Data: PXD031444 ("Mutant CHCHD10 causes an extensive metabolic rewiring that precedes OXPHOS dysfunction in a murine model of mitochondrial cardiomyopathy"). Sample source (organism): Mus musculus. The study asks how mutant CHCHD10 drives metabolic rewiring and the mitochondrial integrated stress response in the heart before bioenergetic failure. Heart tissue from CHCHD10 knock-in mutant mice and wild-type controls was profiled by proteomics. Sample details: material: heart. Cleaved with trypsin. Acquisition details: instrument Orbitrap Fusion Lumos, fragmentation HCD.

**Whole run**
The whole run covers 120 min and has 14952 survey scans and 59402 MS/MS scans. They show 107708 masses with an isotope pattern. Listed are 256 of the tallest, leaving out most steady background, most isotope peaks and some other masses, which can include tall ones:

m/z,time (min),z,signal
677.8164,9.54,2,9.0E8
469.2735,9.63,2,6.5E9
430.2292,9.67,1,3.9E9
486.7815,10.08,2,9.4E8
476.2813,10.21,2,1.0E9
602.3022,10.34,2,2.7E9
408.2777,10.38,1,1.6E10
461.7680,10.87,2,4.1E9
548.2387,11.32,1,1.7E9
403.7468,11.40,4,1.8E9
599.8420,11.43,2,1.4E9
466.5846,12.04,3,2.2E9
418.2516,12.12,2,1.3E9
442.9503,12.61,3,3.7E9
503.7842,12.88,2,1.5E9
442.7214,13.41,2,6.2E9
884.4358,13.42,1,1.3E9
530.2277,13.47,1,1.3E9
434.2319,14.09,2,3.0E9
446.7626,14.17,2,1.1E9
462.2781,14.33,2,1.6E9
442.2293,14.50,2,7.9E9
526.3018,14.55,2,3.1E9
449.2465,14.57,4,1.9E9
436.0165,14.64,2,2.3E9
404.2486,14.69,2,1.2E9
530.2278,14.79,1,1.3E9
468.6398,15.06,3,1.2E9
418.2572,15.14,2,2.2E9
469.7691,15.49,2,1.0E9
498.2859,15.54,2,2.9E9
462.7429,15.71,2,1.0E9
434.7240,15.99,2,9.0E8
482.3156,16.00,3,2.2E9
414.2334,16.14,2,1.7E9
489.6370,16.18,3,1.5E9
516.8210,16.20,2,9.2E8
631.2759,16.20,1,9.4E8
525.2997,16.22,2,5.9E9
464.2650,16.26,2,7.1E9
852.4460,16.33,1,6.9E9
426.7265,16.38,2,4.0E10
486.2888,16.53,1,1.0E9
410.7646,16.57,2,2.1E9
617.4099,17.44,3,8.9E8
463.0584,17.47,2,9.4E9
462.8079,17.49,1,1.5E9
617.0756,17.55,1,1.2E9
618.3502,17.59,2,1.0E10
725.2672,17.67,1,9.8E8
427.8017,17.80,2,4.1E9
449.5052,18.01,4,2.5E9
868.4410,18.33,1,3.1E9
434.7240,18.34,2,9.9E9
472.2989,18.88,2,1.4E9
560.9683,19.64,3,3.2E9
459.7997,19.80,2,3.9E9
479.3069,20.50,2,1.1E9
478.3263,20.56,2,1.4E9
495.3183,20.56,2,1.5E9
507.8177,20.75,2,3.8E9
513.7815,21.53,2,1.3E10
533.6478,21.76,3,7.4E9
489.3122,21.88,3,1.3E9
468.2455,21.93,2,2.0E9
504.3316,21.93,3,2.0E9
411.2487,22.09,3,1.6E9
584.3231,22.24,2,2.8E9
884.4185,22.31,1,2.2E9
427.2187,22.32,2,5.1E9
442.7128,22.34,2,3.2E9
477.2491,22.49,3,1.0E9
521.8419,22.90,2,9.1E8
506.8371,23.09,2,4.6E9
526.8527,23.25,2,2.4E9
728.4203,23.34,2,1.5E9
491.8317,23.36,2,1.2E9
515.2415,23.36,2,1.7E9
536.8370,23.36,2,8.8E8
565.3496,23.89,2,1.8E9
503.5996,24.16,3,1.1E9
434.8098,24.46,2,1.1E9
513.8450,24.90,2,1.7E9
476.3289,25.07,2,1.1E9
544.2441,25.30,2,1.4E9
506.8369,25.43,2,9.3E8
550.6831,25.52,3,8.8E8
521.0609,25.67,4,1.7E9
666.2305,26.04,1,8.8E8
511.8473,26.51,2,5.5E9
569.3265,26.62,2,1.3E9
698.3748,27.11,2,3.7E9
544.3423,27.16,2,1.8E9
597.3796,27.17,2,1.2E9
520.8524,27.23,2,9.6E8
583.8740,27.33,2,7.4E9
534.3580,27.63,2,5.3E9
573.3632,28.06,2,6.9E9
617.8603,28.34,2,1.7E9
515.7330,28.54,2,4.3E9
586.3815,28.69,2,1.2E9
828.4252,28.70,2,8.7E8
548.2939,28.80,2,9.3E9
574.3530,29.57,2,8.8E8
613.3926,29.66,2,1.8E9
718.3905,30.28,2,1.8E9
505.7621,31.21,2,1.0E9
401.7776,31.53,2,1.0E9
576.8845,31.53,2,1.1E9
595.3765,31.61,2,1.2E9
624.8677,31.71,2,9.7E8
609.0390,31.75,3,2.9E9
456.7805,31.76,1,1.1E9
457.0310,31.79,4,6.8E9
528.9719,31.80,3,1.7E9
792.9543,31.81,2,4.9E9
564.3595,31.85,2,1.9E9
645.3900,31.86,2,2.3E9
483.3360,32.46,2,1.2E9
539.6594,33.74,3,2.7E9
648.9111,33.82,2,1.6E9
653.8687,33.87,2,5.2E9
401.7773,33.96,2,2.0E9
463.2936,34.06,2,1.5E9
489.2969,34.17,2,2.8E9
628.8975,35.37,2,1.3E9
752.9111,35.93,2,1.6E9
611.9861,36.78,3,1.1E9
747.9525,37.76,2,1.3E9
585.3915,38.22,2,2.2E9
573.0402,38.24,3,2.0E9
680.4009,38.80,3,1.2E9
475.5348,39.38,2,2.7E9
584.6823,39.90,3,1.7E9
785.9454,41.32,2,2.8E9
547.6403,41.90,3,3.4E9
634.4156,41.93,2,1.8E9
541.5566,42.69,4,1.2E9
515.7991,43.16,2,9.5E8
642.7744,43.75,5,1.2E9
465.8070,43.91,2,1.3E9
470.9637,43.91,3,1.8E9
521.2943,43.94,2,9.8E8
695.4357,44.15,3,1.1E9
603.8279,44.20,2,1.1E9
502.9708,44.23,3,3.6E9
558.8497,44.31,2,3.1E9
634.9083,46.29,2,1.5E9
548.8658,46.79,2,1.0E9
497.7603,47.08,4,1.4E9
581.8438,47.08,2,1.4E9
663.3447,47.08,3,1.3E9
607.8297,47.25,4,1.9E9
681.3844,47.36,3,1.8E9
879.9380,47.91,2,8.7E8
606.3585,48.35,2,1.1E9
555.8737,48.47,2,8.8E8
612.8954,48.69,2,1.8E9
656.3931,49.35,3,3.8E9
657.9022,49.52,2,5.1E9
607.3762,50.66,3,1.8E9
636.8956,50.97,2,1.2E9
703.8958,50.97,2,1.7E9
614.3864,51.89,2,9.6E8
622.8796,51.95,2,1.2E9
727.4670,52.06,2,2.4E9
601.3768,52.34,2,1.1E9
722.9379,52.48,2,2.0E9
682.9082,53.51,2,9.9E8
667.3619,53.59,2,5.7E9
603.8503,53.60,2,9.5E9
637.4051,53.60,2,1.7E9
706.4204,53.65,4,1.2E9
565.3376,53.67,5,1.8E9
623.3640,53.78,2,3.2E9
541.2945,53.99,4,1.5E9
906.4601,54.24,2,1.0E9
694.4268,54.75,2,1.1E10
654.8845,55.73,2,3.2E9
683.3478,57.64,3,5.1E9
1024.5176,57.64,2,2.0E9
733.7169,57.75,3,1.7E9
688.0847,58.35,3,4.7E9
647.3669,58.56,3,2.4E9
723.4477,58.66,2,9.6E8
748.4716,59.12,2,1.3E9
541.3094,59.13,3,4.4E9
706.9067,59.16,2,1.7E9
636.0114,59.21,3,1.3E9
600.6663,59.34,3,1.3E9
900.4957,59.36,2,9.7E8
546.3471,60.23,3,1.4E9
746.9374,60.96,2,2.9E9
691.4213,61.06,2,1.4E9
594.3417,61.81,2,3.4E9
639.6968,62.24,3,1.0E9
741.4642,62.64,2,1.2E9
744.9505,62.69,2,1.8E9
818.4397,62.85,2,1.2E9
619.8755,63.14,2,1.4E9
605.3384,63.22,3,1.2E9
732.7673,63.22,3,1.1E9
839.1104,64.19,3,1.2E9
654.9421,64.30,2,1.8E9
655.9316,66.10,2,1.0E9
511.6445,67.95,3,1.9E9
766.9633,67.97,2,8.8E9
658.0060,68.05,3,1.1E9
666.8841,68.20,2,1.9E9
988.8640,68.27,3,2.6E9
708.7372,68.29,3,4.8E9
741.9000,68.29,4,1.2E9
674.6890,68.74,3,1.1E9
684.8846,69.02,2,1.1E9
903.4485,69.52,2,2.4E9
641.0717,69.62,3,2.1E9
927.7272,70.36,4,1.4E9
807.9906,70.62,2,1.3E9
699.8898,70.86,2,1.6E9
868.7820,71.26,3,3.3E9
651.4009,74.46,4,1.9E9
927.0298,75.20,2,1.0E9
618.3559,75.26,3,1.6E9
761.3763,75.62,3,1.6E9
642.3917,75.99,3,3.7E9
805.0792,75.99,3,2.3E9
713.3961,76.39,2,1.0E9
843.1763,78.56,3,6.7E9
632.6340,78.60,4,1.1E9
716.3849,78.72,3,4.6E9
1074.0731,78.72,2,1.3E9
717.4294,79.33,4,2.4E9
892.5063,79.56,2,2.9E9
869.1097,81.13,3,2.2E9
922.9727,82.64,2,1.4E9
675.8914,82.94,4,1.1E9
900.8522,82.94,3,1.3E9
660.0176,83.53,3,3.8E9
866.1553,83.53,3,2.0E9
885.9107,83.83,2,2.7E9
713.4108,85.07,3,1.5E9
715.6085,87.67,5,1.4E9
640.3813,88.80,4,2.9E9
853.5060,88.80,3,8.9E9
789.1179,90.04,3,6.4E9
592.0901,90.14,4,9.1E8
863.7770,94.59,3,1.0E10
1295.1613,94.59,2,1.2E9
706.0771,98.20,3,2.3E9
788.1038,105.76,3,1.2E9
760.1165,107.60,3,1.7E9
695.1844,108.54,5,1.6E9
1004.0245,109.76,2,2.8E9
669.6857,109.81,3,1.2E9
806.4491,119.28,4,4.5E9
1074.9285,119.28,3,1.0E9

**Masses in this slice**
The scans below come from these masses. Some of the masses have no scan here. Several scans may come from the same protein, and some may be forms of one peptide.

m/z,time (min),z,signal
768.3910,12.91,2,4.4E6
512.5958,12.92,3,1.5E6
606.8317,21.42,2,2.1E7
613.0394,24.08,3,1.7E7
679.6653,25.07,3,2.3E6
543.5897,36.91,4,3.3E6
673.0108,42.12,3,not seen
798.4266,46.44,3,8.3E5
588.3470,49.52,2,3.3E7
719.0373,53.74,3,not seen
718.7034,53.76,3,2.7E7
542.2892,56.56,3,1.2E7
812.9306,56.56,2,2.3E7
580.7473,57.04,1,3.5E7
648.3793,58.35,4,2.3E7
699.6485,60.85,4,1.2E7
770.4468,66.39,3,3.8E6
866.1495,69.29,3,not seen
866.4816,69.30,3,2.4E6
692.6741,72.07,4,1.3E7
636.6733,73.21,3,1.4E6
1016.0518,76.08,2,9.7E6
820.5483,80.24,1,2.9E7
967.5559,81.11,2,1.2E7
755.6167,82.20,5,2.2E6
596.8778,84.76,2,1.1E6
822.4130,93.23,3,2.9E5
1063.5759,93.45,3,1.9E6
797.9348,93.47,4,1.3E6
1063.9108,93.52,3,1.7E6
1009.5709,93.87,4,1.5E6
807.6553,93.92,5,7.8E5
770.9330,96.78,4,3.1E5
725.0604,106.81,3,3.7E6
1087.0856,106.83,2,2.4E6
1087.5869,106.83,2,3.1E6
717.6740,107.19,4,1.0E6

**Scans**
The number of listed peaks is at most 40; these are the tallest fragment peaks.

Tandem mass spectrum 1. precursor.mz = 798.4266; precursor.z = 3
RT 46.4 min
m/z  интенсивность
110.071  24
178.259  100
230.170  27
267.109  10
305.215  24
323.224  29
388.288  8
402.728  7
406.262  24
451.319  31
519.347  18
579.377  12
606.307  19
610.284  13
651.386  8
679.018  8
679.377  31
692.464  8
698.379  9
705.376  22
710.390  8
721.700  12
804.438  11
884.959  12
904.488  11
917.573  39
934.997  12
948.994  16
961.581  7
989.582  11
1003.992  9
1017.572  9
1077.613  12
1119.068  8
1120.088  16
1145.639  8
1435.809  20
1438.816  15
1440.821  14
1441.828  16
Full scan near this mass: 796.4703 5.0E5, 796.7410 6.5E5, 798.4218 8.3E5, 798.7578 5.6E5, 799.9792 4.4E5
Fragment ions: none
Top candidate: unassigned
A peptide near this m/z would explain some peaks: [+304.2071]-TIC[+57.0215]PQLQK[+304.2071], charge 2, m/z 798.48; its peaks: 451.319 (y1) | 519.347 (b2) | 579.377 (y2) | 679.377 (b3) | 692.464 (y3) | 904.488 (b5) | 917.573 (y5) | 1017.572 (b6)

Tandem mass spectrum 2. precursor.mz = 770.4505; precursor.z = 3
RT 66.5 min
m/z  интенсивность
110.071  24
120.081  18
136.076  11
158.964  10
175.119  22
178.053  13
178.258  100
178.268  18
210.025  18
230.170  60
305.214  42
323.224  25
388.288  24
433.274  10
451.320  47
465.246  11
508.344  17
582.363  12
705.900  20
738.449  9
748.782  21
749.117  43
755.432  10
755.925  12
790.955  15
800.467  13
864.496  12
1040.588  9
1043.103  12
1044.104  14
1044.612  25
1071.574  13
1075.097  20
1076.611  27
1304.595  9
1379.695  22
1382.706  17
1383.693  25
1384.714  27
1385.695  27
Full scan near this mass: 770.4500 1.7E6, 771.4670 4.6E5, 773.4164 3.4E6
Fragment ions: 451.320 (y1) | 305.214 (cleaved tag) | 705.900 (b7²⁺) | 120.081 (immonium F) | 790.955 (b9²⁺) | 800.467 (y4) | 1071.574 (y7) | 582.363 (y2) | 864.496 (b10²⁺) | 465.246 (b1) | 755.432 (b8²⁺)
Top candidate: [+304.2071]-C[+57.0215]LVEK[+304.2071]GDVAFMK[+304.2071]
Match probability: 90%
Protein: Inhibitor of carbonic anhydrase (Inhca, Q9DBD0)

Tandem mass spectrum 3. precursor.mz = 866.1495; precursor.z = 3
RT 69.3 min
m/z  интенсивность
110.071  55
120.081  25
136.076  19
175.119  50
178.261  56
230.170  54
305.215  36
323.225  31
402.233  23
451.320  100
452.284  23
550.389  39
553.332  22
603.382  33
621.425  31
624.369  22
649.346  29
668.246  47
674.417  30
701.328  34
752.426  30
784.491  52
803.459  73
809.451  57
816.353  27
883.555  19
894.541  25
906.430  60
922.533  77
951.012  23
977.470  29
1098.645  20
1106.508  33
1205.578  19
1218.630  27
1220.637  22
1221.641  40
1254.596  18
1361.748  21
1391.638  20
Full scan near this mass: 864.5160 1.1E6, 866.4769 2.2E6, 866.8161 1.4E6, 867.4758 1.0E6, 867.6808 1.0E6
Fragment ions: 451.320 (y1) | 922.533 (b6) | 809.451 (b5) | 110.071 (immonium H) | 784.491 (y4) | 550.389 (y2) | 305.215 (cleaved tag) | 621.425 (y3) | 752.426 (b4) | 120.081 (immonium F) | 894.541 (a6) | 452.284 (b1) | 553.332 (b2) | 624.369 (b3) | 1361.748 (b10) | 1098.645 (y7) | 136.076 (immonium Y) | 883.555 (y5)
Top candidate: [+304.2071]-FTAQGLPDLNHSQVYAVK[+304.2071]
Match probability: 99%
Protein: Regulator of nonsense transcripts 1 (Upf1, Q9EPU0)

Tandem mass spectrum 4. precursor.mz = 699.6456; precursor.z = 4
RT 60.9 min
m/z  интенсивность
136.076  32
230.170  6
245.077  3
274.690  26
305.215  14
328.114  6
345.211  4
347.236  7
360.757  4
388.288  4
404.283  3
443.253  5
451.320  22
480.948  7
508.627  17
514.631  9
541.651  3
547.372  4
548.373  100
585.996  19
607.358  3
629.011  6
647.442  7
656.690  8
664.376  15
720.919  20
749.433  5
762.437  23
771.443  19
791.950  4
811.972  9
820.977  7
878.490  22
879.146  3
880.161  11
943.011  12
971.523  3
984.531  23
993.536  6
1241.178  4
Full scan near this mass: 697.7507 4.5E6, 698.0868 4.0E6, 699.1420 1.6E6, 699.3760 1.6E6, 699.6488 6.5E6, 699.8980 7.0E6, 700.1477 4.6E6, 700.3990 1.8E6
Fragment ions: none
Top candidate: not identified

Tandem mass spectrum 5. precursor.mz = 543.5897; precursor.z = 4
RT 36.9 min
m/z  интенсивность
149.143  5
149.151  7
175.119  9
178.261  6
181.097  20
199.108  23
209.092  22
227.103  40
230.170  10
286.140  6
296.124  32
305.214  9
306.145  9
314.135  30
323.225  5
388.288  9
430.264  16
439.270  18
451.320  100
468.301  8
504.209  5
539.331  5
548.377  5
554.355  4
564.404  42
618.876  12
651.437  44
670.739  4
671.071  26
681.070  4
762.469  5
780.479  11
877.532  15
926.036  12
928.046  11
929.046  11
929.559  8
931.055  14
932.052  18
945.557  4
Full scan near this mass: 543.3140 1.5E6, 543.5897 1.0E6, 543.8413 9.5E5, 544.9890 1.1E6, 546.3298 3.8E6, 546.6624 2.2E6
Fragment ions: 618.876 (b5²⁺) | 305.214 (cleaved tag) | 175.119 (y1) | 468.301 (y5²⁺) | 539.331 (precursor-NH3⁴⁺) | 554.355 (b4²⁺)
Top candidate: [+304.2071]-K[+304.2071]IQEEISQK[+304.2071]R
Match probability: 90%
Protein: Palmdelphin (Palmd, Q9JHU2)

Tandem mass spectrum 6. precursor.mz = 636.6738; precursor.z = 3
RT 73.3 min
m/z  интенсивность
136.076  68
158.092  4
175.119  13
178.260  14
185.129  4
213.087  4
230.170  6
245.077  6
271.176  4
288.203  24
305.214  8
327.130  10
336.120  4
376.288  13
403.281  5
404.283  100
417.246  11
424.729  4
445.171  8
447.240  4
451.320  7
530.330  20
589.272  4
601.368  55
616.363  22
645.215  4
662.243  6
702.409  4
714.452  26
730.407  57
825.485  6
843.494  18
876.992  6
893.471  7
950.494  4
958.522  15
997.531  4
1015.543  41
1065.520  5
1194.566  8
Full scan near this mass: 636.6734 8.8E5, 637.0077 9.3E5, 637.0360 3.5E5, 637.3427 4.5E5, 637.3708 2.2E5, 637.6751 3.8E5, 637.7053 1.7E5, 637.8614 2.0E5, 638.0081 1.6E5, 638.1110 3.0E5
Fragment ions: 404.283 (b1) | 136.076 (immonium Y) | 730.407 (b4) | 601.368 (y5) | 1015.543 (y9) | 714.452 (y6) | 288.203 (y2) | 616.363 (b3) | 530.330 (y4) | 843.494 (y7) | 958.522 (y8) | 175.119 (y1) | 376.288 (a1) | 417.246 (y3) | 327.130 (int PDN) | 305.214 (cleaved tag) | 1194.566 (b8) | 893.471 (b5) | 245.077 (int DE) | 825.485 (y7-H2O) | 662.243 (int PDNYGD) | 1065.520 (b7) | 950.494 (b6) | 336.120 (int YGD) | 185.129 (int IA) | 213.087 (int PD) | 997.531 (y9-H2O) | 702.409 (a4) | 158.092 (y1-NH3) | 271.176 (y2-NH3)
Top candidate: [+304.2071]-VPDNYGDEIAIELR
Match probability: 99%
Protein: Regulator of nonsense transcripts 1 (Upf1, Q9EPU0)

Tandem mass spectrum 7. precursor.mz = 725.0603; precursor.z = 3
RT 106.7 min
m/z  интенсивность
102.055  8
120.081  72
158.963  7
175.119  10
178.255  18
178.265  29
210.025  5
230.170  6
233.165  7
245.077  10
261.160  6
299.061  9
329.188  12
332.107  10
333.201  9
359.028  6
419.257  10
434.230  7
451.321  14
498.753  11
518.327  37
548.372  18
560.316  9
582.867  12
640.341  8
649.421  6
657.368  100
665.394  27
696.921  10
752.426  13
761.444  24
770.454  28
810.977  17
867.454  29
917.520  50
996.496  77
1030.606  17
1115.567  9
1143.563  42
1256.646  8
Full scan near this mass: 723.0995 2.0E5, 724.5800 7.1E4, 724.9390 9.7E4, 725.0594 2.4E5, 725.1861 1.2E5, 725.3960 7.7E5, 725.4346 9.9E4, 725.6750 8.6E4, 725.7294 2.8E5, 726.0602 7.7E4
Fragment ions: 657.368 (y6) | 996.496 (b6) | 120.081 (immonium F) | 917.520 (y8) | 1143.563 (b7) | 518.327 (b2) | 867.454 (b5) | 770.454 (y7) | 665.394 (b3) | 1030.606 (y9) | 752.426 (b4) | 329.188 (y6²⁺) | 419.257 (b1) | 175.119 (y1) | 245.077 (int DE) | 332.107 (int SDE) | 560.316 (y5) | 1115.567 (a7) | 102.055 (immonium E) | 640.341 (y6-NH3) | 1256.646 (b8) | 233.165 (int FI-CO) | 261.160 (int FI)
Top candidate: [+304.2071]-NVFSDEFIFLPGNTLR
Match probability: 99%
Protein: Dihydroxyacetone phosphate acyltransferase (Gnpat, P98192)

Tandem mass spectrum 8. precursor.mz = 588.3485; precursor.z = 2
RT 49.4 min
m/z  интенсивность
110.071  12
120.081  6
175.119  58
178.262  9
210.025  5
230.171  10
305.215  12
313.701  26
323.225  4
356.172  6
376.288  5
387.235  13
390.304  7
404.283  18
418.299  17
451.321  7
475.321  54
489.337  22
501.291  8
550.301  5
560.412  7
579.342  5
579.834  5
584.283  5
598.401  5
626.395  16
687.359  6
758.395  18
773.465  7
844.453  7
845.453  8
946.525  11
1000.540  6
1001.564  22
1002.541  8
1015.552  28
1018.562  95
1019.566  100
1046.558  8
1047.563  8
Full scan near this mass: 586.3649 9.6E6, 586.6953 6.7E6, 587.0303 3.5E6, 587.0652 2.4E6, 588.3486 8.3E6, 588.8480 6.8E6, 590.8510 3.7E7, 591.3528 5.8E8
Fragment ions: 175.119 (y1) | 489.337 (b2) | 758.395 (y6) | 418.299 (b1) | 626.395 (b3) | 387.235 (b4²⁺) | 305.215 (cleaved tag) | 110.071 (immonium H) | 501.291 (b6²⁺) | 390.304 (a1) | 773.465 (b4) | 120.081 (immonium F) | 687.359 (y5) | 356.172 (int AHF) | 598.401 (a3) | 579.834 (precursor-NH3²⁺) | 550.301 (y4) | 579.342 (precursor-H2O²⁺)
Top candidate: [+304.2071]-IAHFLDR
Match probability: 99%
Protein: Eukaryotic translation initiation factor 3 subunit E (Eif3e, P60229)

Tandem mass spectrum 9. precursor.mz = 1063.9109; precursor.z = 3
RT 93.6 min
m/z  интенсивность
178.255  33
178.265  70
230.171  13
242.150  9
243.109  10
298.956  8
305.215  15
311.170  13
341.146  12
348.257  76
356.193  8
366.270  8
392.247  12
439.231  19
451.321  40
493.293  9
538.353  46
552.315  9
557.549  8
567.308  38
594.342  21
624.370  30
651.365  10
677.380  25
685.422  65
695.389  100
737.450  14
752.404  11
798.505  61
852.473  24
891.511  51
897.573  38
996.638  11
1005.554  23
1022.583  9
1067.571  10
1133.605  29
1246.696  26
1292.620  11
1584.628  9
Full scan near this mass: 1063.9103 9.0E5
Fragment ions: 695.389 (b4) | 685.422 (y3) | 798.505 (y4) | 891.511 (b6) | 538.353 (y2) | 451.321 (y1) | 897.573 (y5) | 1133.605 (b8) | 1246.696 (b9) | 677.380 (b4-H2O) | 1005.554 (b7) | 594.342 (b3) | 439.231 (int PVNQ) | 305.215 (cleaved tag) | 311.170 (int PVN) | 392.247 (b1) | 996.638 (y6) | 243.109 (int NQ) | 242.150 (int QI) | 552.315 (int PVNQI) | 493.293 (b2) | 356.193 (int NQI)
Top candidate: [+304.2071]-STTTPVNQIQETISNNC[+57.0215]VVIFSK[+304.2071] isolated at M+1
Match probability: 95%
Protein: Glutaredoxin-2, mitochondrial (Glrx2, Q923X4)

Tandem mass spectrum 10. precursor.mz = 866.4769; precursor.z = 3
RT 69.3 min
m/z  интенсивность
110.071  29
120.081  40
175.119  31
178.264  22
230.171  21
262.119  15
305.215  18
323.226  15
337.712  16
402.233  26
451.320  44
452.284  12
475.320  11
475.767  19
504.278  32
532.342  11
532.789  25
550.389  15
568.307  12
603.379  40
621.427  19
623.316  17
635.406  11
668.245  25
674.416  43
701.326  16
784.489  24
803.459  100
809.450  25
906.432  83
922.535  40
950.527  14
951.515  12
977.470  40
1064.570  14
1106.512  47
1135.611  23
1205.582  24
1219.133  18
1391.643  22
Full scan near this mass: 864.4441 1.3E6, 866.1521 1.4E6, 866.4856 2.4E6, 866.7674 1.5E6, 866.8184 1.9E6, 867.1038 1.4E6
Fragment ions: 451.320 (y1) | 922.535 (b6) | 120.081 (immonium F) | 110.071 (immonium H) | 809.450 (b5) | 784.489 (y4) | 621.427 (y3) | 305.215 (cleaved tag) | 550.389 (y2) | 1064.570 (y17-H2O²⁺) | 452.284 (b1)
Top candidate: [+304.2071]-FTAQGLPDLN[+0.9840]HSQVYAVK[+304.2071]
Match probability: 40%
Not ruled out: [+304.2071]-FTAQGLPDLNHSQ[+0.9840]VYAVK[+304.2071] (confidence 5%); something unlisted (confidence 55%)
Same sequence; the site is what is uncertain.
Protein: Regulator of nonsense transcripts 1 (Upf1, Q9EPU0), if the peptide is right

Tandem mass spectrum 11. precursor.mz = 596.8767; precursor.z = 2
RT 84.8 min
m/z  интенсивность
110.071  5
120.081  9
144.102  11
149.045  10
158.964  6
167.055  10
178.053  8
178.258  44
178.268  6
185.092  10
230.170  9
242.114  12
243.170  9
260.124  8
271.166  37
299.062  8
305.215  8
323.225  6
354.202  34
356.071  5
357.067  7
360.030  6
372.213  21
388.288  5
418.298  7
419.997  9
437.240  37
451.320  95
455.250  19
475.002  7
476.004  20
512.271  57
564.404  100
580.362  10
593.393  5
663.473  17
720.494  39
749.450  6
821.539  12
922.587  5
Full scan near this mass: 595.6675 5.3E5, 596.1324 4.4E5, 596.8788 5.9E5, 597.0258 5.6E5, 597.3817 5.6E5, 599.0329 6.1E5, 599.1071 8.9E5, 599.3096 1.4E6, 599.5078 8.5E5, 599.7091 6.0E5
Fragment ions: none
Top candidate: no reliable match

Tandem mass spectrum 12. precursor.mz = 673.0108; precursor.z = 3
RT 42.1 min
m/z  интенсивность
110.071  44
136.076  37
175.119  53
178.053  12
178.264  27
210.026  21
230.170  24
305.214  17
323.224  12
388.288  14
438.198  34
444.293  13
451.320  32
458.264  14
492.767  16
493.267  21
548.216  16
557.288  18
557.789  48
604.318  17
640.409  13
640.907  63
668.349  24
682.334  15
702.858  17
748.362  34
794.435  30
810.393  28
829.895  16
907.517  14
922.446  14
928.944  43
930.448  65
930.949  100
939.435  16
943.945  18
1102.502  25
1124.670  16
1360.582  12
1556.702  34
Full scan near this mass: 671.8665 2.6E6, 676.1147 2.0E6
Fragment ions: 175.119 (y1) | 136.076 (immonium Y) | 748.362 (b9²⁺) | 1556.702 (y12) | 810.393 (y6) | 1102.502 (y8) | 668.349 (b8²⁺) | 305.214 (cleaved tag) | 604.318 (b7²⁺) | 829.895 (b10²⁺) | 939.435 (y7) | 682.334 (y5) | 458.264 (b5²⁺) | 640.409 (b3-NH3) | 1360.582 (y10)
Top candidate: [+304.2071]-RPVEEYEQC[+57.0215]YLAR
Match probability: 99%
Protein: Inhibitor of carbonic anhydrase (Inhca, Q9DBD0)

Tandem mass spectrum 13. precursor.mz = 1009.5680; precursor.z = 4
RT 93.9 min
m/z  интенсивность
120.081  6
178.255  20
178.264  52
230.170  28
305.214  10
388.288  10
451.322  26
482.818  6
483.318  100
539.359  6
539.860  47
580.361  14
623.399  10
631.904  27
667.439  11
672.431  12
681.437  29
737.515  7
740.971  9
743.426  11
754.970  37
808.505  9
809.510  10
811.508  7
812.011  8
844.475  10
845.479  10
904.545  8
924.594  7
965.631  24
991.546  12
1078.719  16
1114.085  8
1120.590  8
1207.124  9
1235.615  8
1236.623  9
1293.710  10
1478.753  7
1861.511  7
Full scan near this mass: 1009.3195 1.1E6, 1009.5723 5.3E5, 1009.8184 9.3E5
Fragment ions: 483.318 (b3²⁺) | 539.860 (b4²⁺) | 754.970 (b8²⁺) | 681.437 (b7²⁺) | 631.904 (b6²⁺) | 451.322 (y1) | 965.631 (b3) | 1078.719 (b4) | 580.361 (y2) | 991.546 (y5) | 672.431 (b7-H2O²⁺) | 743.426 (y3) | 845.479 (y4 13C) | 623.399 (b6-NH3²⁺) | 305.214 (cleaved tag) | 844.475 (y4) | 1207.124 (y16²⁺) | 1236.623 (y7 13C) | 1235.615 (y7) | 812.011 (b9²⁺ 13C) | 1120.590 (y6) | 1114.085 (y14²⁺) | 904.545 (b11²⁺) | 811.508 (b9²⁺) | 737.515 (b1) | 120.081 (immonium F)
Top candidate: [+304.2071]-K[+304.2071]IDIPSVFIGESSANSLK[+304.2071]DEFTYEK[+304.2071] isolated at M+1
Match probability: 98%
Protein: E3 ubiquitin-protein ligase RNF13 (Rnf13, O54965)

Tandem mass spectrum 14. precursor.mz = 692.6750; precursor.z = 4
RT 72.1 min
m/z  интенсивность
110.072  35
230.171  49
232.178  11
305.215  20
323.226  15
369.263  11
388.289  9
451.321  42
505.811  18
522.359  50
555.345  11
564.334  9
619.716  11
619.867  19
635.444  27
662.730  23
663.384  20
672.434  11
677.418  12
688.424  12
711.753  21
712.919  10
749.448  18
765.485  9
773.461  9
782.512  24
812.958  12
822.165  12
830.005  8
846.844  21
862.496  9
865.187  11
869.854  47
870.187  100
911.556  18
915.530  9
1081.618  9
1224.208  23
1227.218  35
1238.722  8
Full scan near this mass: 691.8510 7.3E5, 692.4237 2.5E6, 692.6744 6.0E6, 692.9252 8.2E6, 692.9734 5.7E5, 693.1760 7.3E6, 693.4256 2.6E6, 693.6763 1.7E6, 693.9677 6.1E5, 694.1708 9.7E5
Fragment ions: 522.359 (y2) | 451.321 (y1) | 635.444 (y3) | 782.512 (y4) | 662.730 (b10³⁺) | 711.753 (b11³⁺) | 305.215 (cleaved tag) | 663.384 (b7²⁺) | 619.867 (b6²⁺) | 505.811 (b4²⁺) | 749.448 (b12³⁺) | 911.556 (y5) | 688.424 (precursor-NH3⁴⁺) | 619.716 (b9³⁺) | 672.434 (y6²⁺) | 555.345 (b5²⁺) | 369.263 (b1²⁺) | 712.919 (b8²⁺) | 765.485 (y8²⁺) | 1238.722 (b6) | 830.005 (y9²⁺)
Top candidate: [+304.2071]-K[+304.2071]GSEVESVK[+304.2071]EFLAK[+304.2071]
Match probability: 99%
Protein: cAMP-dependent protein kinase catalytic subunit beta (Prkacb, P68181)

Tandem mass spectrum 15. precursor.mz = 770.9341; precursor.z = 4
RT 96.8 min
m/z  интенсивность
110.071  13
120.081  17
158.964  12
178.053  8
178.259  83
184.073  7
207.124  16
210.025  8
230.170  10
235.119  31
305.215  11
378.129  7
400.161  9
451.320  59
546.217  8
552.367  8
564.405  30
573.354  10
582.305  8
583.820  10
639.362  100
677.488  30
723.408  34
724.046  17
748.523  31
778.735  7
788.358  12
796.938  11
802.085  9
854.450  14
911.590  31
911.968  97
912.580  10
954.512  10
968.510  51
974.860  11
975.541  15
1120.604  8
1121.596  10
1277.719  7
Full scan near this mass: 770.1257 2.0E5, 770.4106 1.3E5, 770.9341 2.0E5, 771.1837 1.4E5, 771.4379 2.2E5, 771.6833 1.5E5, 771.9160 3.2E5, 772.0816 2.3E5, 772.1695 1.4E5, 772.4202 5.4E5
Fragment ions: 639.362 (b9²⁺) | 911.968 (b14²⁺) | 451.320 (y1) | 968.510 (b15²⁺) | 723.408 (b11²⁺) | 235.119 (int PH) | 911.590 (y5) | 748.523 (y4) | 677.488 (y3) | 564.405 (y2) | 724.046 (b17³⁺) | 120.081 (immonium F) | 207.124 (int PH-CO) | 854.450 (b13²⁺) | 110.071 (immonium H) | 305.215 (cleaved tag) | 796.938 (b12²⁺) | 573.354 (y7²⁺) | 802.085 (b19³⁺) | 546.217 (int PAFDD) | 582.305 (int PHYAL) | 1277.719 (b9) | 378.129 (int FDD)
Top candidate: [+304.2071]-GSRPLLSFDPAFDDLPHYALLK[+304.2071]
Match probability: 99%
Protein: Ribosome biogenesis protein BRX1 homolog (Brix1, Q9DCA5)

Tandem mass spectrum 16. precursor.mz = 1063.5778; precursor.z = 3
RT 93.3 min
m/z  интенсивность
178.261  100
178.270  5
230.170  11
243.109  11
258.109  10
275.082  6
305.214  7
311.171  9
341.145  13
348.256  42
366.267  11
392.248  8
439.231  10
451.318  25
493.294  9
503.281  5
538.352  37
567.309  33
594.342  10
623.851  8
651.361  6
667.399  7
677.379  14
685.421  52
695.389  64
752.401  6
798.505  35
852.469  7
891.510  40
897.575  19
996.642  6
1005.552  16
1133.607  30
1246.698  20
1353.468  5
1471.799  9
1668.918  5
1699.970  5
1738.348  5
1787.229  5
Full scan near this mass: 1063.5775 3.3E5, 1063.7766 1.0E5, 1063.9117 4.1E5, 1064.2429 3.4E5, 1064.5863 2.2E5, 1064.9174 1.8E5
Fragment ions: 695.389 (b4) | 685.421 (y3) | 891.510 (b6) | 538.352 (y2) | 798.505 (y4) | 1133.607 (b8) | 451.318 (y1) | 1246.698 (b9) | 897.575 (y5) | 1005.552 (b7) | 677.379 (b4-H2O) | 243.109 (int NQ) | 439.231 (int PVNQ) | 594.342 (b3) | 258.109 (int QE) | 493.294 (b2) | 1471.799 (y10) | 311.171 (int PVN) | 392.248 (b1) | 667.399 (a4) | 305.214 (cleaved tag) | 996.642 (y6) | 275.082 (int NC[+57.0215])
Top candidate: [+304.2071]-STTTPVNQIQETISNNC[+57.0215]VVIFSK[+304.2071]
Match probability: 99%
Protein: Glutaredoxin-2, mitochondrial (Glrx2, Q923X4)

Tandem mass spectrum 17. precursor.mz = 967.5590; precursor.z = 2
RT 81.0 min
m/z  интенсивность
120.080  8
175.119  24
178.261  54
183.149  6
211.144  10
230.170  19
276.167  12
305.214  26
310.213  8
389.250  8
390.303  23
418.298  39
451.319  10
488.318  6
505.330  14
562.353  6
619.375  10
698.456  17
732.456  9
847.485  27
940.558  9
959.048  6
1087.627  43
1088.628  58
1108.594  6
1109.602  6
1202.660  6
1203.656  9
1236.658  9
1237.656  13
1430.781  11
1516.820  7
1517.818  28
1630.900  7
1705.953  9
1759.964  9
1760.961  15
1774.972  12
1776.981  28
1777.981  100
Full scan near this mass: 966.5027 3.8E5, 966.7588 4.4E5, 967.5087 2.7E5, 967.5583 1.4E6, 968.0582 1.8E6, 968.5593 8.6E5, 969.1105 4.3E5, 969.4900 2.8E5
Fragment ions: 1088.628 (y9 13C) | 1087.627 (y9) | 418.298 (b1) | 847.485 (b6) | 305.214 (cleaved tag) | 175.119 (y1) | 390.303 (a1) | 698.456 (y6) | 505.330 (b2) | 1237.656 (b9 13C) | 276.167 (y2) | 619.375 (b4) | 211.144 (int PL) | 732.456 (b5) | 940.558 (y8) | 1236.658 (b9) | 1203.656 (y10 13C) | 120.080 (immonium F) | 389.250 (y3) | 310.213 (int PLV) | 1516.820 (y14) | 488.318 (y4) | 1109.602 (b8 13C) | 1108.594 (b8) | 1202.660 (y10) | 562.353 (b3) | 183.149 (int PL-CO) | 959.048 (precursor-NH3²⁺)
Top candidate: [+304.2071]-LSGGIDFNQPLVITR
Match probability: 99%
Protein: PDZ and LIM domain protein 3 (Pdlim3, O70209)

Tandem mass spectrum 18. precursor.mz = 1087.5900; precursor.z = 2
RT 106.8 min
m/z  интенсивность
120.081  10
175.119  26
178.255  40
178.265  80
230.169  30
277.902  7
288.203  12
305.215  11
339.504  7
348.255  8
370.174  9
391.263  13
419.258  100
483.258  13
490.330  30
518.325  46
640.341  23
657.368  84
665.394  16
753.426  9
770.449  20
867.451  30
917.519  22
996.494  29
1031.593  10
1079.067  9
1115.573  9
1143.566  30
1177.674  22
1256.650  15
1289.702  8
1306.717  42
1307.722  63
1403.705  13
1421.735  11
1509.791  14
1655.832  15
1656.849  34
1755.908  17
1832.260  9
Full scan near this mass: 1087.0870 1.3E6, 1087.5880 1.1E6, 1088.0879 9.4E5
Fragment ions: 419.258 (b1) | 657.368 (y6) | 1307.722 (y11 13C) | 518.325 (b2) | 1306.717 (y11) | 1656.849 (y14 13C) | 1143.566 (b7) | 867.451 (b5) | 490.330 (a2) | 996.494 (b6) | 175.119 (y1) | 640.341 (y6-NH3) | 1177.674 (y10) | 917.519 (y8) | 770.449 (y7) | 665.394 (b3) | 1256.650 (b8) | 1655.832 (y14) | 1403.705 (b9) | 483.258 (int PGNTL) | 391.263 (a1) | 288.203 (y2) | 305.215 (cleaved tag) | 1421.735 (y12) | 120.081 (immonium F) | 370.174 (int PGNT) | 753.426 (y7-NH3) | 1115.573 (a7)
Top candidate: [+304.2071]-NVFSDEFIFLPGNTLR isolated at M+1
Match probability: 99%
Protein: Dihydroxyacetone phosphate acyltransferase (Gnpat, P98192)

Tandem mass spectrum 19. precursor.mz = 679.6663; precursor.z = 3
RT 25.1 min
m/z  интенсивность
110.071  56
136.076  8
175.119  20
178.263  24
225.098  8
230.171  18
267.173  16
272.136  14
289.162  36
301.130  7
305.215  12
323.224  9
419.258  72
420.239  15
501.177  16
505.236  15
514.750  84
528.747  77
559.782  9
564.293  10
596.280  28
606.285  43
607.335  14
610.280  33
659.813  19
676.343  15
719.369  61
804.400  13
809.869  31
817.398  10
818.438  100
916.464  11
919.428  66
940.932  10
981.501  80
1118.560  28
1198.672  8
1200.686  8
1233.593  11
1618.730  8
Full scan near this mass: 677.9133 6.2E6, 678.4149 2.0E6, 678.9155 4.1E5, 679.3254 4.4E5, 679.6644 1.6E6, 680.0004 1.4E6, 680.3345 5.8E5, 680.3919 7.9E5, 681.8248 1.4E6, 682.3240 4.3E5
Fragment ions: 818.438 (y7) | 981.501 (y8) | 528.747 (b6²⁺) | 419.258 (b1) | 919.428 (b5) | 719.369 (y6) | 110.071 (immonium H) | 606.285 (y5) | 289.162 (y2) | 610.280 (b7²⁺) | 809.869 (y13²⁺) | 1118.560 (y9) | 175.119 (y1) | 659.813 (b8²⁺) | 501.177 (int PC[+57.0215]QD) | 676.343 (b3) | 505.236 (y4) | 272.136 (y2-NH3) | 804.400 (b4) | 305.215 (cleaved tag) | 1233.593 (y10) | 559.782 (y9²⁺) | 1618.730 (y13) | 136.076 (immonium Y) | 301.130 (int HY)
Top candidate: [+304.2071]-NPC[+57.0215]QDHYVLTSENR
Match probability: 99%
Protein: EGF-containing fibulin-like extracellular matrix protein 1 (Efemp1, Q8BPB5)

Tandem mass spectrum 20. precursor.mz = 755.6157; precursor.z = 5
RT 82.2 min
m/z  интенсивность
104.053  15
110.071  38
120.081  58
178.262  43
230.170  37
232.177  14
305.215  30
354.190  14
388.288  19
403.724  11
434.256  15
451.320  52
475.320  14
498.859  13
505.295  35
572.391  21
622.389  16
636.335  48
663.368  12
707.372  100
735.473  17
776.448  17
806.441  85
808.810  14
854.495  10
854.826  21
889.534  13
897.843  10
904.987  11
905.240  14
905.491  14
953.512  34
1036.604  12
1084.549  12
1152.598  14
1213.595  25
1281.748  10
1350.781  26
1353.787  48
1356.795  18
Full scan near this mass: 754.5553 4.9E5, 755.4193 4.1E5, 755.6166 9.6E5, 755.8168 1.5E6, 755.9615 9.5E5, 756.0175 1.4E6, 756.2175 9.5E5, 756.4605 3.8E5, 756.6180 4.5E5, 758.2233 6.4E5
Fragment ions: 707.372 (b4) | 806.441 (b5) | 120.081 (immonium F) | 451.320 (y1) | 636.335 (b3) | 110.071 (immonium H) | 505.295 (b2) | 953.512 (b6) | 305.215 (cleaved tag) | 1213.595 (b8) | 572.391 (y4²⁺) | 854.826 (y13³⁺ 13C) | 434.256 (b1) | 104.053 (immonium M) | 808.810 (y12³⁺) | 498.859 (y3²⁺) | 1084.549 (b7) | 854.495 (y13³⁺)
Top candidate: [+304.2071]-EAMAVFMEHSFK[+304.2071]DENQQFLK[+304.2071]K[+304.2071]
Match probability: 99%
Protein: Guanylate-binding protein 9 (Gbp9, Q8BTS3) (or a close relative)

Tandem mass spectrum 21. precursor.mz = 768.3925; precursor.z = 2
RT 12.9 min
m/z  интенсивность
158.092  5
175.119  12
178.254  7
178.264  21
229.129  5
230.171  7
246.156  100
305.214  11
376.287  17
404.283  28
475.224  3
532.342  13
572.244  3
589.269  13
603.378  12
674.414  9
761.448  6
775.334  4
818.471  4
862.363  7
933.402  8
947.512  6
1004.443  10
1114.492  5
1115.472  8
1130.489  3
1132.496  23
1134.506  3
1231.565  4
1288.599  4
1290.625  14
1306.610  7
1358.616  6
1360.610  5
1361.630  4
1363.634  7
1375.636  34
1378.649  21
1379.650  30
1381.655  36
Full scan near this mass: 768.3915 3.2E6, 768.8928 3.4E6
Fragment ions: 246.156 (y2) | 404.283 (b1) | 1132.496 (y12) | 376.287 (a1) | 1290.625 (b11) | 532.342 (b2) | 589.269 (y6) | 603.378 (b3) | 175.119 (y1) | 305.214 (cleaved tag) | 1004.443 (y11) | 674.414 (b4) | 933.402 (y10) | 1115.472 (y12-NH3) | 862.363 (y9) | 761.448 (b5) | 947.512 (b7) | 229.129 (y2-NH3) | 1114.492 (y12-H2O) | 158.092 (y1-NH3) | 775.334 (y8) | 818.471 (b6) | 572.244 (y6-NH3) | 475.224 (y5)
Top candidate: [+304.2071]-VQAASGENGGDAR
Match probability: 99%
Protein: Oxysterol-binding protein 1 (Osbp, Q3B7Z2)

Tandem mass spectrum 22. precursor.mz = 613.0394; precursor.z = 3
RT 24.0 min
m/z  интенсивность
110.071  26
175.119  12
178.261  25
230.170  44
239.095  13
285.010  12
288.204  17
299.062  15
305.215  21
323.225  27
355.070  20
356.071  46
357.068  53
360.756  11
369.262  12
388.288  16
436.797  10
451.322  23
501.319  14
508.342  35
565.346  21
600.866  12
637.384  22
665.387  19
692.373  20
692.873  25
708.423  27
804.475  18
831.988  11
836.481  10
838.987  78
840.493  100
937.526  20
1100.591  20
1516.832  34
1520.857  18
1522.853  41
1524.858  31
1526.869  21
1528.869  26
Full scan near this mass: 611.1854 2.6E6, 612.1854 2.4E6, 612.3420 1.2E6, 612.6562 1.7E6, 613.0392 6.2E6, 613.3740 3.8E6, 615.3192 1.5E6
Fragment ions: 508.342 (y2) | 708.423 (y4) | 451.322 (y1) | 637.384 (y3) | 565.346 (b4²⁺) | 305.215 (cleaved tag) | 1100.591 (y7) | 937.526 (y6) | 665.387 (b6²⁺) | 501.319 (b3²⁺) | 369.262 (b1²⁺) | 600.866 (b5²⁺) | 836.481 (y5)
Top candidate: [+304.2071]-K[+304.2071]YTQAEGK[+304.2071]
Match probability: 99%
Protein: Acylphosphatase-1 (Acyp1, P56376)

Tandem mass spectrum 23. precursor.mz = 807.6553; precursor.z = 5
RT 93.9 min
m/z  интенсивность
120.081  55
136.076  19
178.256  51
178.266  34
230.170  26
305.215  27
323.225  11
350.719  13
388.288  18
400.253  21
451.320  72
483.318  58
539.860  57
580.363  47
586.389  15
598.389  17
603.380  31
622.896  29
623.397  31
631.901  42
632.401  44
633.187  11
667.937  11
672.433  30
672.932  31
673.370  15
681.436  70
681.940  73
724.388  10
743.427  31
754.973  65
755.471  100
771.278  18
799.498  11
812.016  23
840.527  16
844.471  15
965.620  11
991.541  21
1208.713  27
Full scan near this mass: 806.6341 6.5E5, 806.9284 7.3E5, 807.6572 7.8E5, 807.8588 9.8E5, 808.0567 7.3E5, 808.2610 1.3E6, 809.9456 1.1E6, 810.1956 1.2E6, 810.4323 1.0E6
Fragment ions: 755.471 (b8²⁺ 13C) | 681.940 (b7²⁺ 13C) | 451.320 (y1) | 681.436 (b7²⁺) | 754.973 (b8²⁺) | 483.318 (b3²⁺) | 539.860 (b4²⁺) | 120.081 (immonium F) | 580.363 (y2) | 632.401 (b6²⁺ 13C) | 631.901 (b6²⁺) | 623.397 (b6-H2O²⁺ 13C) | 672.932 (b7-H2O²⁺ 13C) | 743.427 (y3) | 672.433 (b7-H2O²⁺) | 622.896 (b6-H2O²⁺) | 305.215 (cleaved tag) | 991.541 (y5) | 136.076 (immonium Y) | 844.471 (y4) | 965.620 (b3)
Top candidate: [+304.2071]-K[+304.2071]IDIPSVFIGESSANSLK[+304.2071]DEFTYEK[+304.2071]
Match probability: 90%
Protein: E3 ubiquitin-protein ligase RNF13 (Rnf13, O54965)

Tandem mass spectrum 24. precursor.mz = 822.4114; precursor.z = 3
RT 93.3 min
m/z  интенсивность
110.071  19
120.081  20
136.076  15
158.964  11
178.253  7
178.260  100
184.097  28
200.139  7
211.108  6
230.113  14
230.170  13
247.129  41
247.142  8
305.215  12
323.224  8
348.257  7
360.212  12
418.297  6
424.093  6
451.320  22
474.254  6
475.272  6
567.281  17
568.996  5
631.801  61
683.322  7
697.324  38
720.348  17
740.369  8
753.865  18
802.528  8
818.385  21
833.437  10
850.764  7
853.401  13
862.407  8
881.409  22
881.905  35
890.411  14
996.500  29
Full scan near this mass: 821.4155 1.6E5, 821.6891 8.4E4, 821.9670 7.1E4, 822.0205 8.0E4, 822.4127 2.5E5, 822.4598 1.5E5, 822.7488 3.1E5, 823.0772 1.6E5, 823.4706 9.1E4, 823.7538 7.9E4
Fragment ions: none
Top candidate: no reliable match

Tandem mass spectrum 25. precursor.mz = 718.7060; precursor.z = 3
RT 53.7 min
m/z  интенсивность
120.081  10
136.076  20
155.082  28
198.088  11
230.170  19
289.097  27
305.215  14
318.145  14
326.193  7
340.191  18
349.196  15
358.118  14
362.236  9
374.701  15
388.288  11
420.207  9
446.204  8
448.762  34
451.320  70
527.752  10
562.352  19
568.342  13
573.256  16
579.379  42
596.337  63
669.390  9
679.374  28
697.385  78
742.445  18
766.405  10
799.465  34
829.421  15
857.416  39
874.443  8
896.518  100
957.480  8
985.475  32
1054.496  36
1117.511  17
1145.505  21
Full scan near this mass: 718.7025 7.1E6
Fragment ions: 896.518 (y5) | 697.385 (b4) | 451.320 (y1) | 596.337 (b3) | 579.379 (y2) | 857.416 (b5) | 448.762 (y5²⁺) | 799.465 (y4) | 985.475 (b6) | 679.374 (b4-H2O) | 155.082 (int PG) | 289.097 (int C[+57.0215]Q) | 1145.505 (b7) | 136.076 (immonium Y) | 562.352 (y2-NH3) | 742.445 (y3) | 1117.511 (a7) | 829.421 (a5) | 305.215 (cleaved tag) | 318.145 (int PGY) | 568.342 (a3) | 120.081 (immonium F) | 669.390 (a4) | 362.236 (b1) | 957.480 (a6) | 446.204 (int PGYQ)
Top candidate: [+304.2071]-GSFTC[+57.0215]QC[+57.0215]LPGYQK[+304.2071]
Match probability: 99%
Protein: EGF-containing fibulin-like extracellular matrix protein 1 (Efemp1, Q8BPB5)

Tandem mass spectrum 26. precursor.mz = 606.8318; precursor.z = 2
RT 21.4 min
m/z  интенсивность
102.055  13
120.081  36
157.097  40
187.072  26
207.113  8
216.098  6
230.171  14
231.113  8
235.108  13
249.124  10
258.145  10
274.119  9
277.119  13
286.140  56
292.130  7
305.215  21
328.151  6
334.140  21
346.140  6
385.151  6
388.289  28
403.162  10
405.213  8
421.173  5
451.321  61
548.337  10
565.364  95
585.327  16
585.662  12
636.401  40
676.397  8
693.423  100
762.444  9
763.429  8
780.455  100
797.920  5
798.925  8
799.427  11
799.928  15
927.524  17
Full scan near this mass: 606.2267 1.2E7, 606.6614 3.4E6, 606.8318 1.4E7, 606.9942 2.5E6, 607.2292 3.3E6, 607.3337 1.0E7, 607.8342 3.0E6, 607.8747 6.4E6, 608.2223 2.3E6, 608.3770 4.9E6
Fragment ions: 780.455 (y5) | 693.423 (y4) | 565.364 (y2) | 451.321 (y1) | 286.140 (b3) | 157.097 (b2) | 636.401 (y3) | 120.081 (immonium F) | 187.072 (int GE) | 334.140 (int GEF) | 305.215 (cleaved tag) | 927.524 (y6) | 102.055 (immonium E) | 235.108 (int FS) | 277.119 (int EF) | 548.337 (y2-NH3) | 258.145 (a3) | 249.124 (int EF-CO) | 762.444 (y5-H2O) | 274.119 (int FSG-H2O) | 763.429 (y5-NH3) | 676.397 (y4-NH3) | 207.113 (int FS-CO) | 292.130 (int FSG) | 216.098 (int SGA) | 421.173 (int GEFS)
Top candidate: VGEFSGANK[+304.2071]
Match probability: 99%
Protein: Thioredoxin (Txn, P10639)

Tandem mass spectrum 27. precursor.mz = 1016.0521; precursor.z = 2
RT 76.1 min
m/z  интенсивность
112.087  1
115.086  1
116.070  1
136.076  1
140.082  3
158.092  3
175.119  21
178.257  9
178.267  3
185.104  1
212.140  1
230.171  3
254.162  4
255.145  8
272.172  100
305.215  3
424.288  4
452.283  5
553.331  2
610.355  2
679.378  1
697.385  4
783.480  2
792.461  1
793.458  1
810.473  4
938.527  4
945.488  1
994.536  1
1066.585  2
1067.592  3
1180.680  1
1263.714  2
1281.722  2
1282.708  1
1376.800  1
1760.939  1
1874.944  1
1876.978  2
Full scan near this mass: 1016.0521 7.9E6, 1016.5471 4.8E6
Fragment ions: none
Top candidate: not identified
A peptide near this m/z would explain some peaks: [+304.2071]-FTGSIQQLTIYSDPR, charge 2, m/z 1015.55; its peaks: 175.119 (y1) | 272.172 (y2) | 553.331 (b2) | 610.355 (b3) | 697.385 (b4) | 810.473 (b5) | 938.527 (b6) | 1066.585 (b7)

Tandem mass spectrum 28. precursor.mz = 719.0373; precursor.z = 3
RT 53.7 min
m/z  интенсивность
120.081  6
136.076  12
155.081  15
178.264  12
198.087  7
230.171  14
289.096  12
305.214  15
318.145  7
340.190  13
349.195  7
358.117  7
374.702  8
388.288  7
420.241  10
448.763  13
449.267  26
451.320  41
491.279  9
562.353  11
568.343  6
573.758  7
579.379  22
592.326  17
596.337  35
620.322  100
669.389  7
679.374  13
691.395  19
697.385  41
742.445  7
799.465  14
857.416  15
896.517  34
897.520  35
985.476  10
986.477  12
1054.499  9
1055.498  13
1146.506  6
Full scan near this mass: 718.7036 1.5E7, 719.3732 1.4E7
Fragment ions: 697.385 (b4) | 451.320 (y1) | 596.337 (b3) | 897.520 (y5 13C) | 896.517 (y5) | 449.267 (b2) | 579.379 (y2) | 155.081 (int PG) | 857.416 (b5) | 305.214 (cleaved tag) | 799.465 (y4) | 679.374 (b4-H2O) | 448.763 (y5²⁺) | 289.096 (int C[+57.0215]Q) | 136.076 (immonium Y) | 986.477 (b6 13C) | 562.353 (y2-NH3) | 985.476 (b6) | 318.145 (int PGY) | 742.445 (y3) | 669.389 (a4) | 120.081 (immonium F) | 568.343 (a3)
Top candidate: [+304.2071]-GSFTC[+57.0215]QC[+57.0215]LPGYQK[+304.2071] isolated at M+1
Match probability: 99%
Protein: EGF-containing fibulin-like extracellular matrix protein 1 (Efemp1, Q8BPB5)

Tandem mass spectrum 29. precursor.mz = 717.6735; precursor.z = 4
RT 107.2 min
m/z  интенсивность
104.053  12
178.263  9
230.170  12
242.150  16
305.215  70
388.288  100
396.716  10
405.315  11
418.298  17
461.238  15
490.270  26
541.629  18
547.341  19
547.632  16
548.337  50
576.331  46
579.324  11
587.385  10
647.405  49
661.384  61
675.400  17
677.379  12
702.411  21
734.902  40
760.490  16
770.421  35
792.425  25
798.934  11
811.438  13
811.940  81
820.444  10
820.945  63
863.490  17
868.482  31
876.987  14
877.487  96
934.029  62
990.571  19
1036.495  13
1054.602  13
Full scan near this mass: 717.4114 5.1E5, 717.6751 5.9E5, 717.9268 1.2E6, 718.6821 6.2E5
Fragment ions: 811.940 (b11-H2O²⁺ 13C) | 305.215 (cleaved tag) | 820.945 (b11²⁺ 13C) | 547.341 (b2) | 418.298 (b1) | 1054.602 (y12²⁺) | 811.438 (b11-H2O²⁺) | 820.444 (b11²⁺)
Top candidate: [+304.2071]-IEVLHRPENC[+57.0215]SK[+304.2071]TSRK[+304.2071] isolated at M+1
Match probability: 45%
Not ruled out: something unlisted (confidence 55%)
Protein: Peptidyl-prolyl cis-trans isomerase FKBP7 (Fkbp7, O54998), if the peptide is right

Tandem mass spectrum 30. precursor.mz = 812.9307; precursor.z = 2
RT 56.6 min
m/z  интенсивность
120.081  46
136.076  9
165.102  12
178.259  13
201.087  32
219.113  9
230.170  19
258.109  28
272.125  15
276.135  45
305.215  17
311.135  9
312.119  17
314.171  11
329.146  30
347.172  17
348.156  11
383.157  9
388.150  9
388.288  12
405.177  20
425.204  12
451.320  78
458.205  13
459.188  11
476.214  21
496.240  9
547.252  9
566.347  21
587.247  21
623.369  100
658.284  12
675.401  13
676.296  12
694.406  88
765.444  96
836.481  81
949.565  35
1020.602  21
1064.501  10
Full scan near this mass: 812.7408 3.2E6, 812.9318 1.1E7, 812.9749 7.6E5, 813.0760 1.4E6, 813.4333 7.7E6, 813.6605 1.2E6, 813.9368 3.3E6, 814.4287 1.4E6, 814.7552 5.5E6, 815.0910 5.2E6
Fragment ions: 623.369 (y3) | 765.444 (y5) | 694.406 (y4) | 836.481 (y6) | 451.320 (y1) | 120.081 (immonium F) | 276.135 (int FQ) | 949.565 (y7) | 201.087 (b2) | 329.146 (int QEA) | 258.109 (int QE) | 566.347 (y2) | 1020.602 (y8) | 587.247 (b5-H2O) | 476.214 (b4) | 405.177 (int FQE) | 305.215 (cleaved tag) | 347.172 (int AFQ) | 458.205 (b4-H2O) | 658.284 (b6-H2O) | 676.296 (b6) | 459.188 (b4-NH3) | 314.171 (int EAL) | 348.156 (b3) | 311.135 (int QEA-H2O) | 219.113 (int AF)
Top candidate: EAFQEALAAAGDK[+304.2071]
Match probability: 99%
Protein: Thioredoxin (Txn, P10639)

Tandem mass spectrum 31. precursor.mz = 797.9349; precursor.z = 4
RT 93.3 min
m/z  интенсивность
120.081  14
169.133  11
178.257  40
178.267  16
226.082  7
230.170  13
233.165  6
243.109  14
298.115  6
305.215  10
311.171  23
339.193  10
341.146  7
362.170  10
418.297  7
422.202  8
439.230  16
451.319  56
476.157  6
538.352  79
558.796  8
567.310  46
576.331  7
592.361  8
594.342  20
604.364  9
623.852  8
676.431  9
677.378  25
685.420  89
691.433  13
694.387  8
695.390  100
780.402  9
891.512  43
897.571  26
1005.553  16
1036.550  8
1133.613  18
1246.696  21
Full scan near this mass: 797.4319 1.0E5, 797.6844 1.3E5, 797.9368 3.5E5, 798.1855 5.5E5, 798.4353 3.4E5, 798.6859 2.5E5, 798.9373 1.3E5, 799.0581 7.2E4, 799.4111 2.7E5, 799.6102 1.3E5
Same neutral mass as scan 16, at another charge and at about the same time. The peaks in common include that scan's b6, b7, b8, b9, y1, y2, y3 and y5.
Fragment ions: 695.390 (b4) | 685.420 (y3) | 538.352 (y2) | 451.319 (y1) | 891.512 (b6) | 897.571 (y5) | 677.378 (b4-H2O) | 311.171 (int PVN) | 1246.696 (b9) | 594.342 (b3) | 1133.613 (b8) | 439.230 (int PVNQ) | 1005.553 (b7) | 120.081 (immonium F) | 243.109 (int NQ) | 305.215 (cleaved tag) | 576.331 (b3-H2O) | 476.157 (int SNNC[+57.0215])
Top candidate: [+304.2071]-STTTPVNQIQETISNNC[+57.0215]VVIFSK[+304.2071]
Match probability: 90%
Protein: Glutaredoxin-2, mitochondrial (Glrx2, Q923X4)

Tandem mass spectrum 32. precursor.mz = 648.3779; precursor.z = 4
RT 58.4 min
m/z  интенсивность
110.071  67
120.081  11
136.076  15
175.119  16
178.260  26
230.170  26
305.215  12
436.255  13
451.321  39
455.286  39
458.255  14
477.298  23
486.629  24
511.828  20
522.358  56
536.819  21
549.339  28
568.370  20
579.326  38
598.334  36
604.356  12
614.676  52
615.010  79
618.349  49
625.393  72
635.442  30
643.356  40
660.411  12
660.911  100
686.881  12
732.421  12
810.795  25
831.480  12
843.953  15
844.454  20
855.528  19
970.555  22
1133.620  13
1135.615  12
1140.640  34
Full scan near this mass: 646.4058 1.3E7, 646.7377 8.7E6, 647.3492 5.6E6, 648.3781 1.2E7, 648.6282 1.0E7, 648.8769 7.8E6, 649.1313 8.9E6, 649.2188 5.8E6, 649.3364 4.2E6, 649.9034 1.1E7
Fragment ions: 660.911 (b7²⁺) | 625.393 (b6²⁺) | 110.071 (immonium H) | 522.358 (y2) | 455.286 (b3²⁺) | 451.321 (y1) | 579.326 (b10³⁺) | 598.334 (b11³⁺) | 635.442 (y3) | 486.629 (b8³⁺) | 970.555 (y6) | 568.370 (b5²⁺) | 511.828 (b4²⁺) | 855.528 (y5) | 136.076 (immonium Y) | 1133.620 (y7) | 305.215 (cleaved tag)
Top candidate: [+304.2071]-K[+304.2071]GDLLNAHYDGYLAK[+304.2071]
Match probability: 99%
Protein: Peptidyl-prolyl cis-trans isomerase FKBP7 (Fkbp7, O54998)

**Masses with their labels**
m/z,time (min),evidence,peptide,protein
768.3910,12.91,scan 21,[+304.2071]-VQAASGENGGDAR,Osbp
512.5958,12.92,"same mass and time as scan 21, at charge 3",[+304.2071]-VQAASGENGGDAR,Osbp
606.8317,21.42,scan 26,VGEFSGANK[+304.2071],Txn
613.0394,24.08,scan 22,[+304.2071]-K[+304.2071]YTQAEGK[+304.2071],Acyp1
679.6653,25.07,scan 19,[+304.2071]-NPC[+57.0215]QDHYVLTSENR,Efemp1
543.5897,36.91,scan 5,[+304.2071]-K[+304.2071]IQEEISQK[+304.2071]R,Palmd
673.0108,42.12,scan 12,[+304.2071]-RPVEEYEQC[+57.0215]YLAR,Inhca
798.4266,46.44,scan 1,unknown,-
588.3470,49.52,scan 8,[+304.2071]-IAHFLDR,Eif3e
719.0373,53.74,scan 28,[+304.2071]-GSFTC[+57.0215]QC[+57.0215]LPGYQK[+304.2071] isolated at M+1,Efemp1
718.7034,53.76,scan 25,[+304.2071]-GSFTC[+57.0215]QC[+57.0215]LPGYQK[+304.2071],Efemp1
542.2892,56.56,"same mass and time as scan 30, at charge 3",EAFQEALAAAGDK[+304.2071],Txn
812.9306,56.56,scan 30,EAFQEALAAAGDK[+304.2071],Txn
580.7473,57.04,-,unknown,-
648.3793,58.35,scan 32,[+304.2071]-K[+304.2071]GDLLNAHYDGYLAK[+304.2071],Fkbp7
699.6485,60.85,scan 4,unknown,-
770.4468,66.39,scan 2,[+304.2071]-C[+57.0215]LVEK[+304.2071]GDVAFMK[+304.2071],Inhca
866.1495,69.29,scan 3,[+304.2071]-FTAQGLPDLNHSQVYAVK[+304.2071],Upf1
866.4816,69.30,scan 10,[+304.2071]-FTAQGLPDLN[+0.9840]HSQVYAVK[+304.2071] (only a guess),"Upf1, if the peptide is right"
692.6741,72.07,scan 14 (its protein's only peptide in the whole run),[+304.2071]-K[+304.2071]GSEVESVK[+304.2071]EFLAK[+304.2071],Prkacb (rests on one peptide)
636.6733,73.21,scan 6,[+304.2071]-VPDNYGDEIAIELR,Upf1
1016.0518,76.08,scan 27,unknown,-
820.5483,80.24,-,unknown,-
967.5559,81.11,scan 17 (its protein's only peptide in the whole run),[+304.2071]-LSGGIDFNQPLVITR,Pdlim3 (rests on one peptide)
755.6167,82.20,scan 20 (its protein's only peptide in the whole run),[+304.2071]-EAMAVFMEHSFK[+304.2071]DENQQFLK[+304.2071]K[+304.2071],Gbp9 (or a close relative) (rests on one peptide)
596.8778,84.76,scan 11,unknown,-
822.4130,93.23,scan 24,unknown,-
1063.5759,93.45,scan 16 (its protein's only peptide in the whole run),[+304.2071]-STTTPVNQIQETISNNC[+57.0215]VVIFSK[+304.2071],Glrx2 (rests on one peptide)
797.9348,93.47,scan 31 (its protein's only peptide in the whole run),[+304.2071]-STTTPVNQIQETISNNC[+57.0215]VVIFSK[+304.2071],Glrx2 (rests on one peptide)
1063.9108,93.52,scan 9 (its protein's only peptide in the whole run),[+304.2071]-STTTPVNQIQETISNNC[+57.0215]VVIFSK[+304.2071] isolated at M+1,Glrx2 (rests on one peptide)
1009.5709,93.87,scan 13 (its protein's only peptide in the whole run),[+304.2071]-K[+304.2071]IDIPSVFIGESSANSLK[+304.2071]DEFTYEK[+304.2071] isolated at M+1,Rnf13 (rests on one peptide)
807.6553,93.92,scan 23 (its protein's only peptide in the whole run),[+304.2071]-K[+304.2071]IDIPSVFIGESSANSLK[+304.2071]DEFTYEK[+304.2071],Rnf13 (rests on one peptide)
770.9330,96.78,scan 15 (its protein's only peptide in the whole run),[+304.2071]-GSRPLLSFDPAFDDLPHYALLK[+304.2071],Brix1 (rests on one peptide)
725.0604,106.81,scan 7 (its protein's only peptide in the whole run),[+304.2071]-NVFSDEFIFLPGNTLR,Gnpat (rests on one peptide)
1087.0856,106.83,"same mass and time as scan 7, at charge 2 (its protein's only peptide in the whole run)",[+304.2071]-NVFSDEFIFLPGNTLR,Gnpat (rests on one peptide)
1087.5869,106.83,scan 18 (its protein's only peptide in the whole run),[+304.2071]-NVFSDEFIFLPGNTLR isolated at M+1,Gnpat (rests on one peptide)
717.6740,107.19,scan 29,[+304.2071]-IEVLHRPENC[+57.0215]SK[+304.2071]TSRK[+304.2071] isolated at M+1 (only a guess),"Fkbp7, if the peptide is right"

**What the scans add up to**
- Scans 2 and 12: 2 peptides of Inhibitor of carbonic anhydrase (Inhca, Q9DBD0). These scans cover residues 252-264 and 545-556 of its 700 residues.
- Scans 3 and 6: 2 peptides of Regulator of nonsense transcripts 1 (Upf1, Q9EPU0). These scans cover residues 389-402 and 469-486 of its 1124 residues. Scan 10 may belong here too.
- Scans 19, 25 and 28: 2 peptides of EGF-containing fibulin-like extracellular matrix protein 1 (Efemp1, Q8BPB5). These scans cover residues 195-207 and 363-376 of its 493 residues.
- Scans 26 and 30: 2 peptides of Thioredoxin (Txn, P10639). These scans cover residues 9-21 and 86-94 of its 105 residues.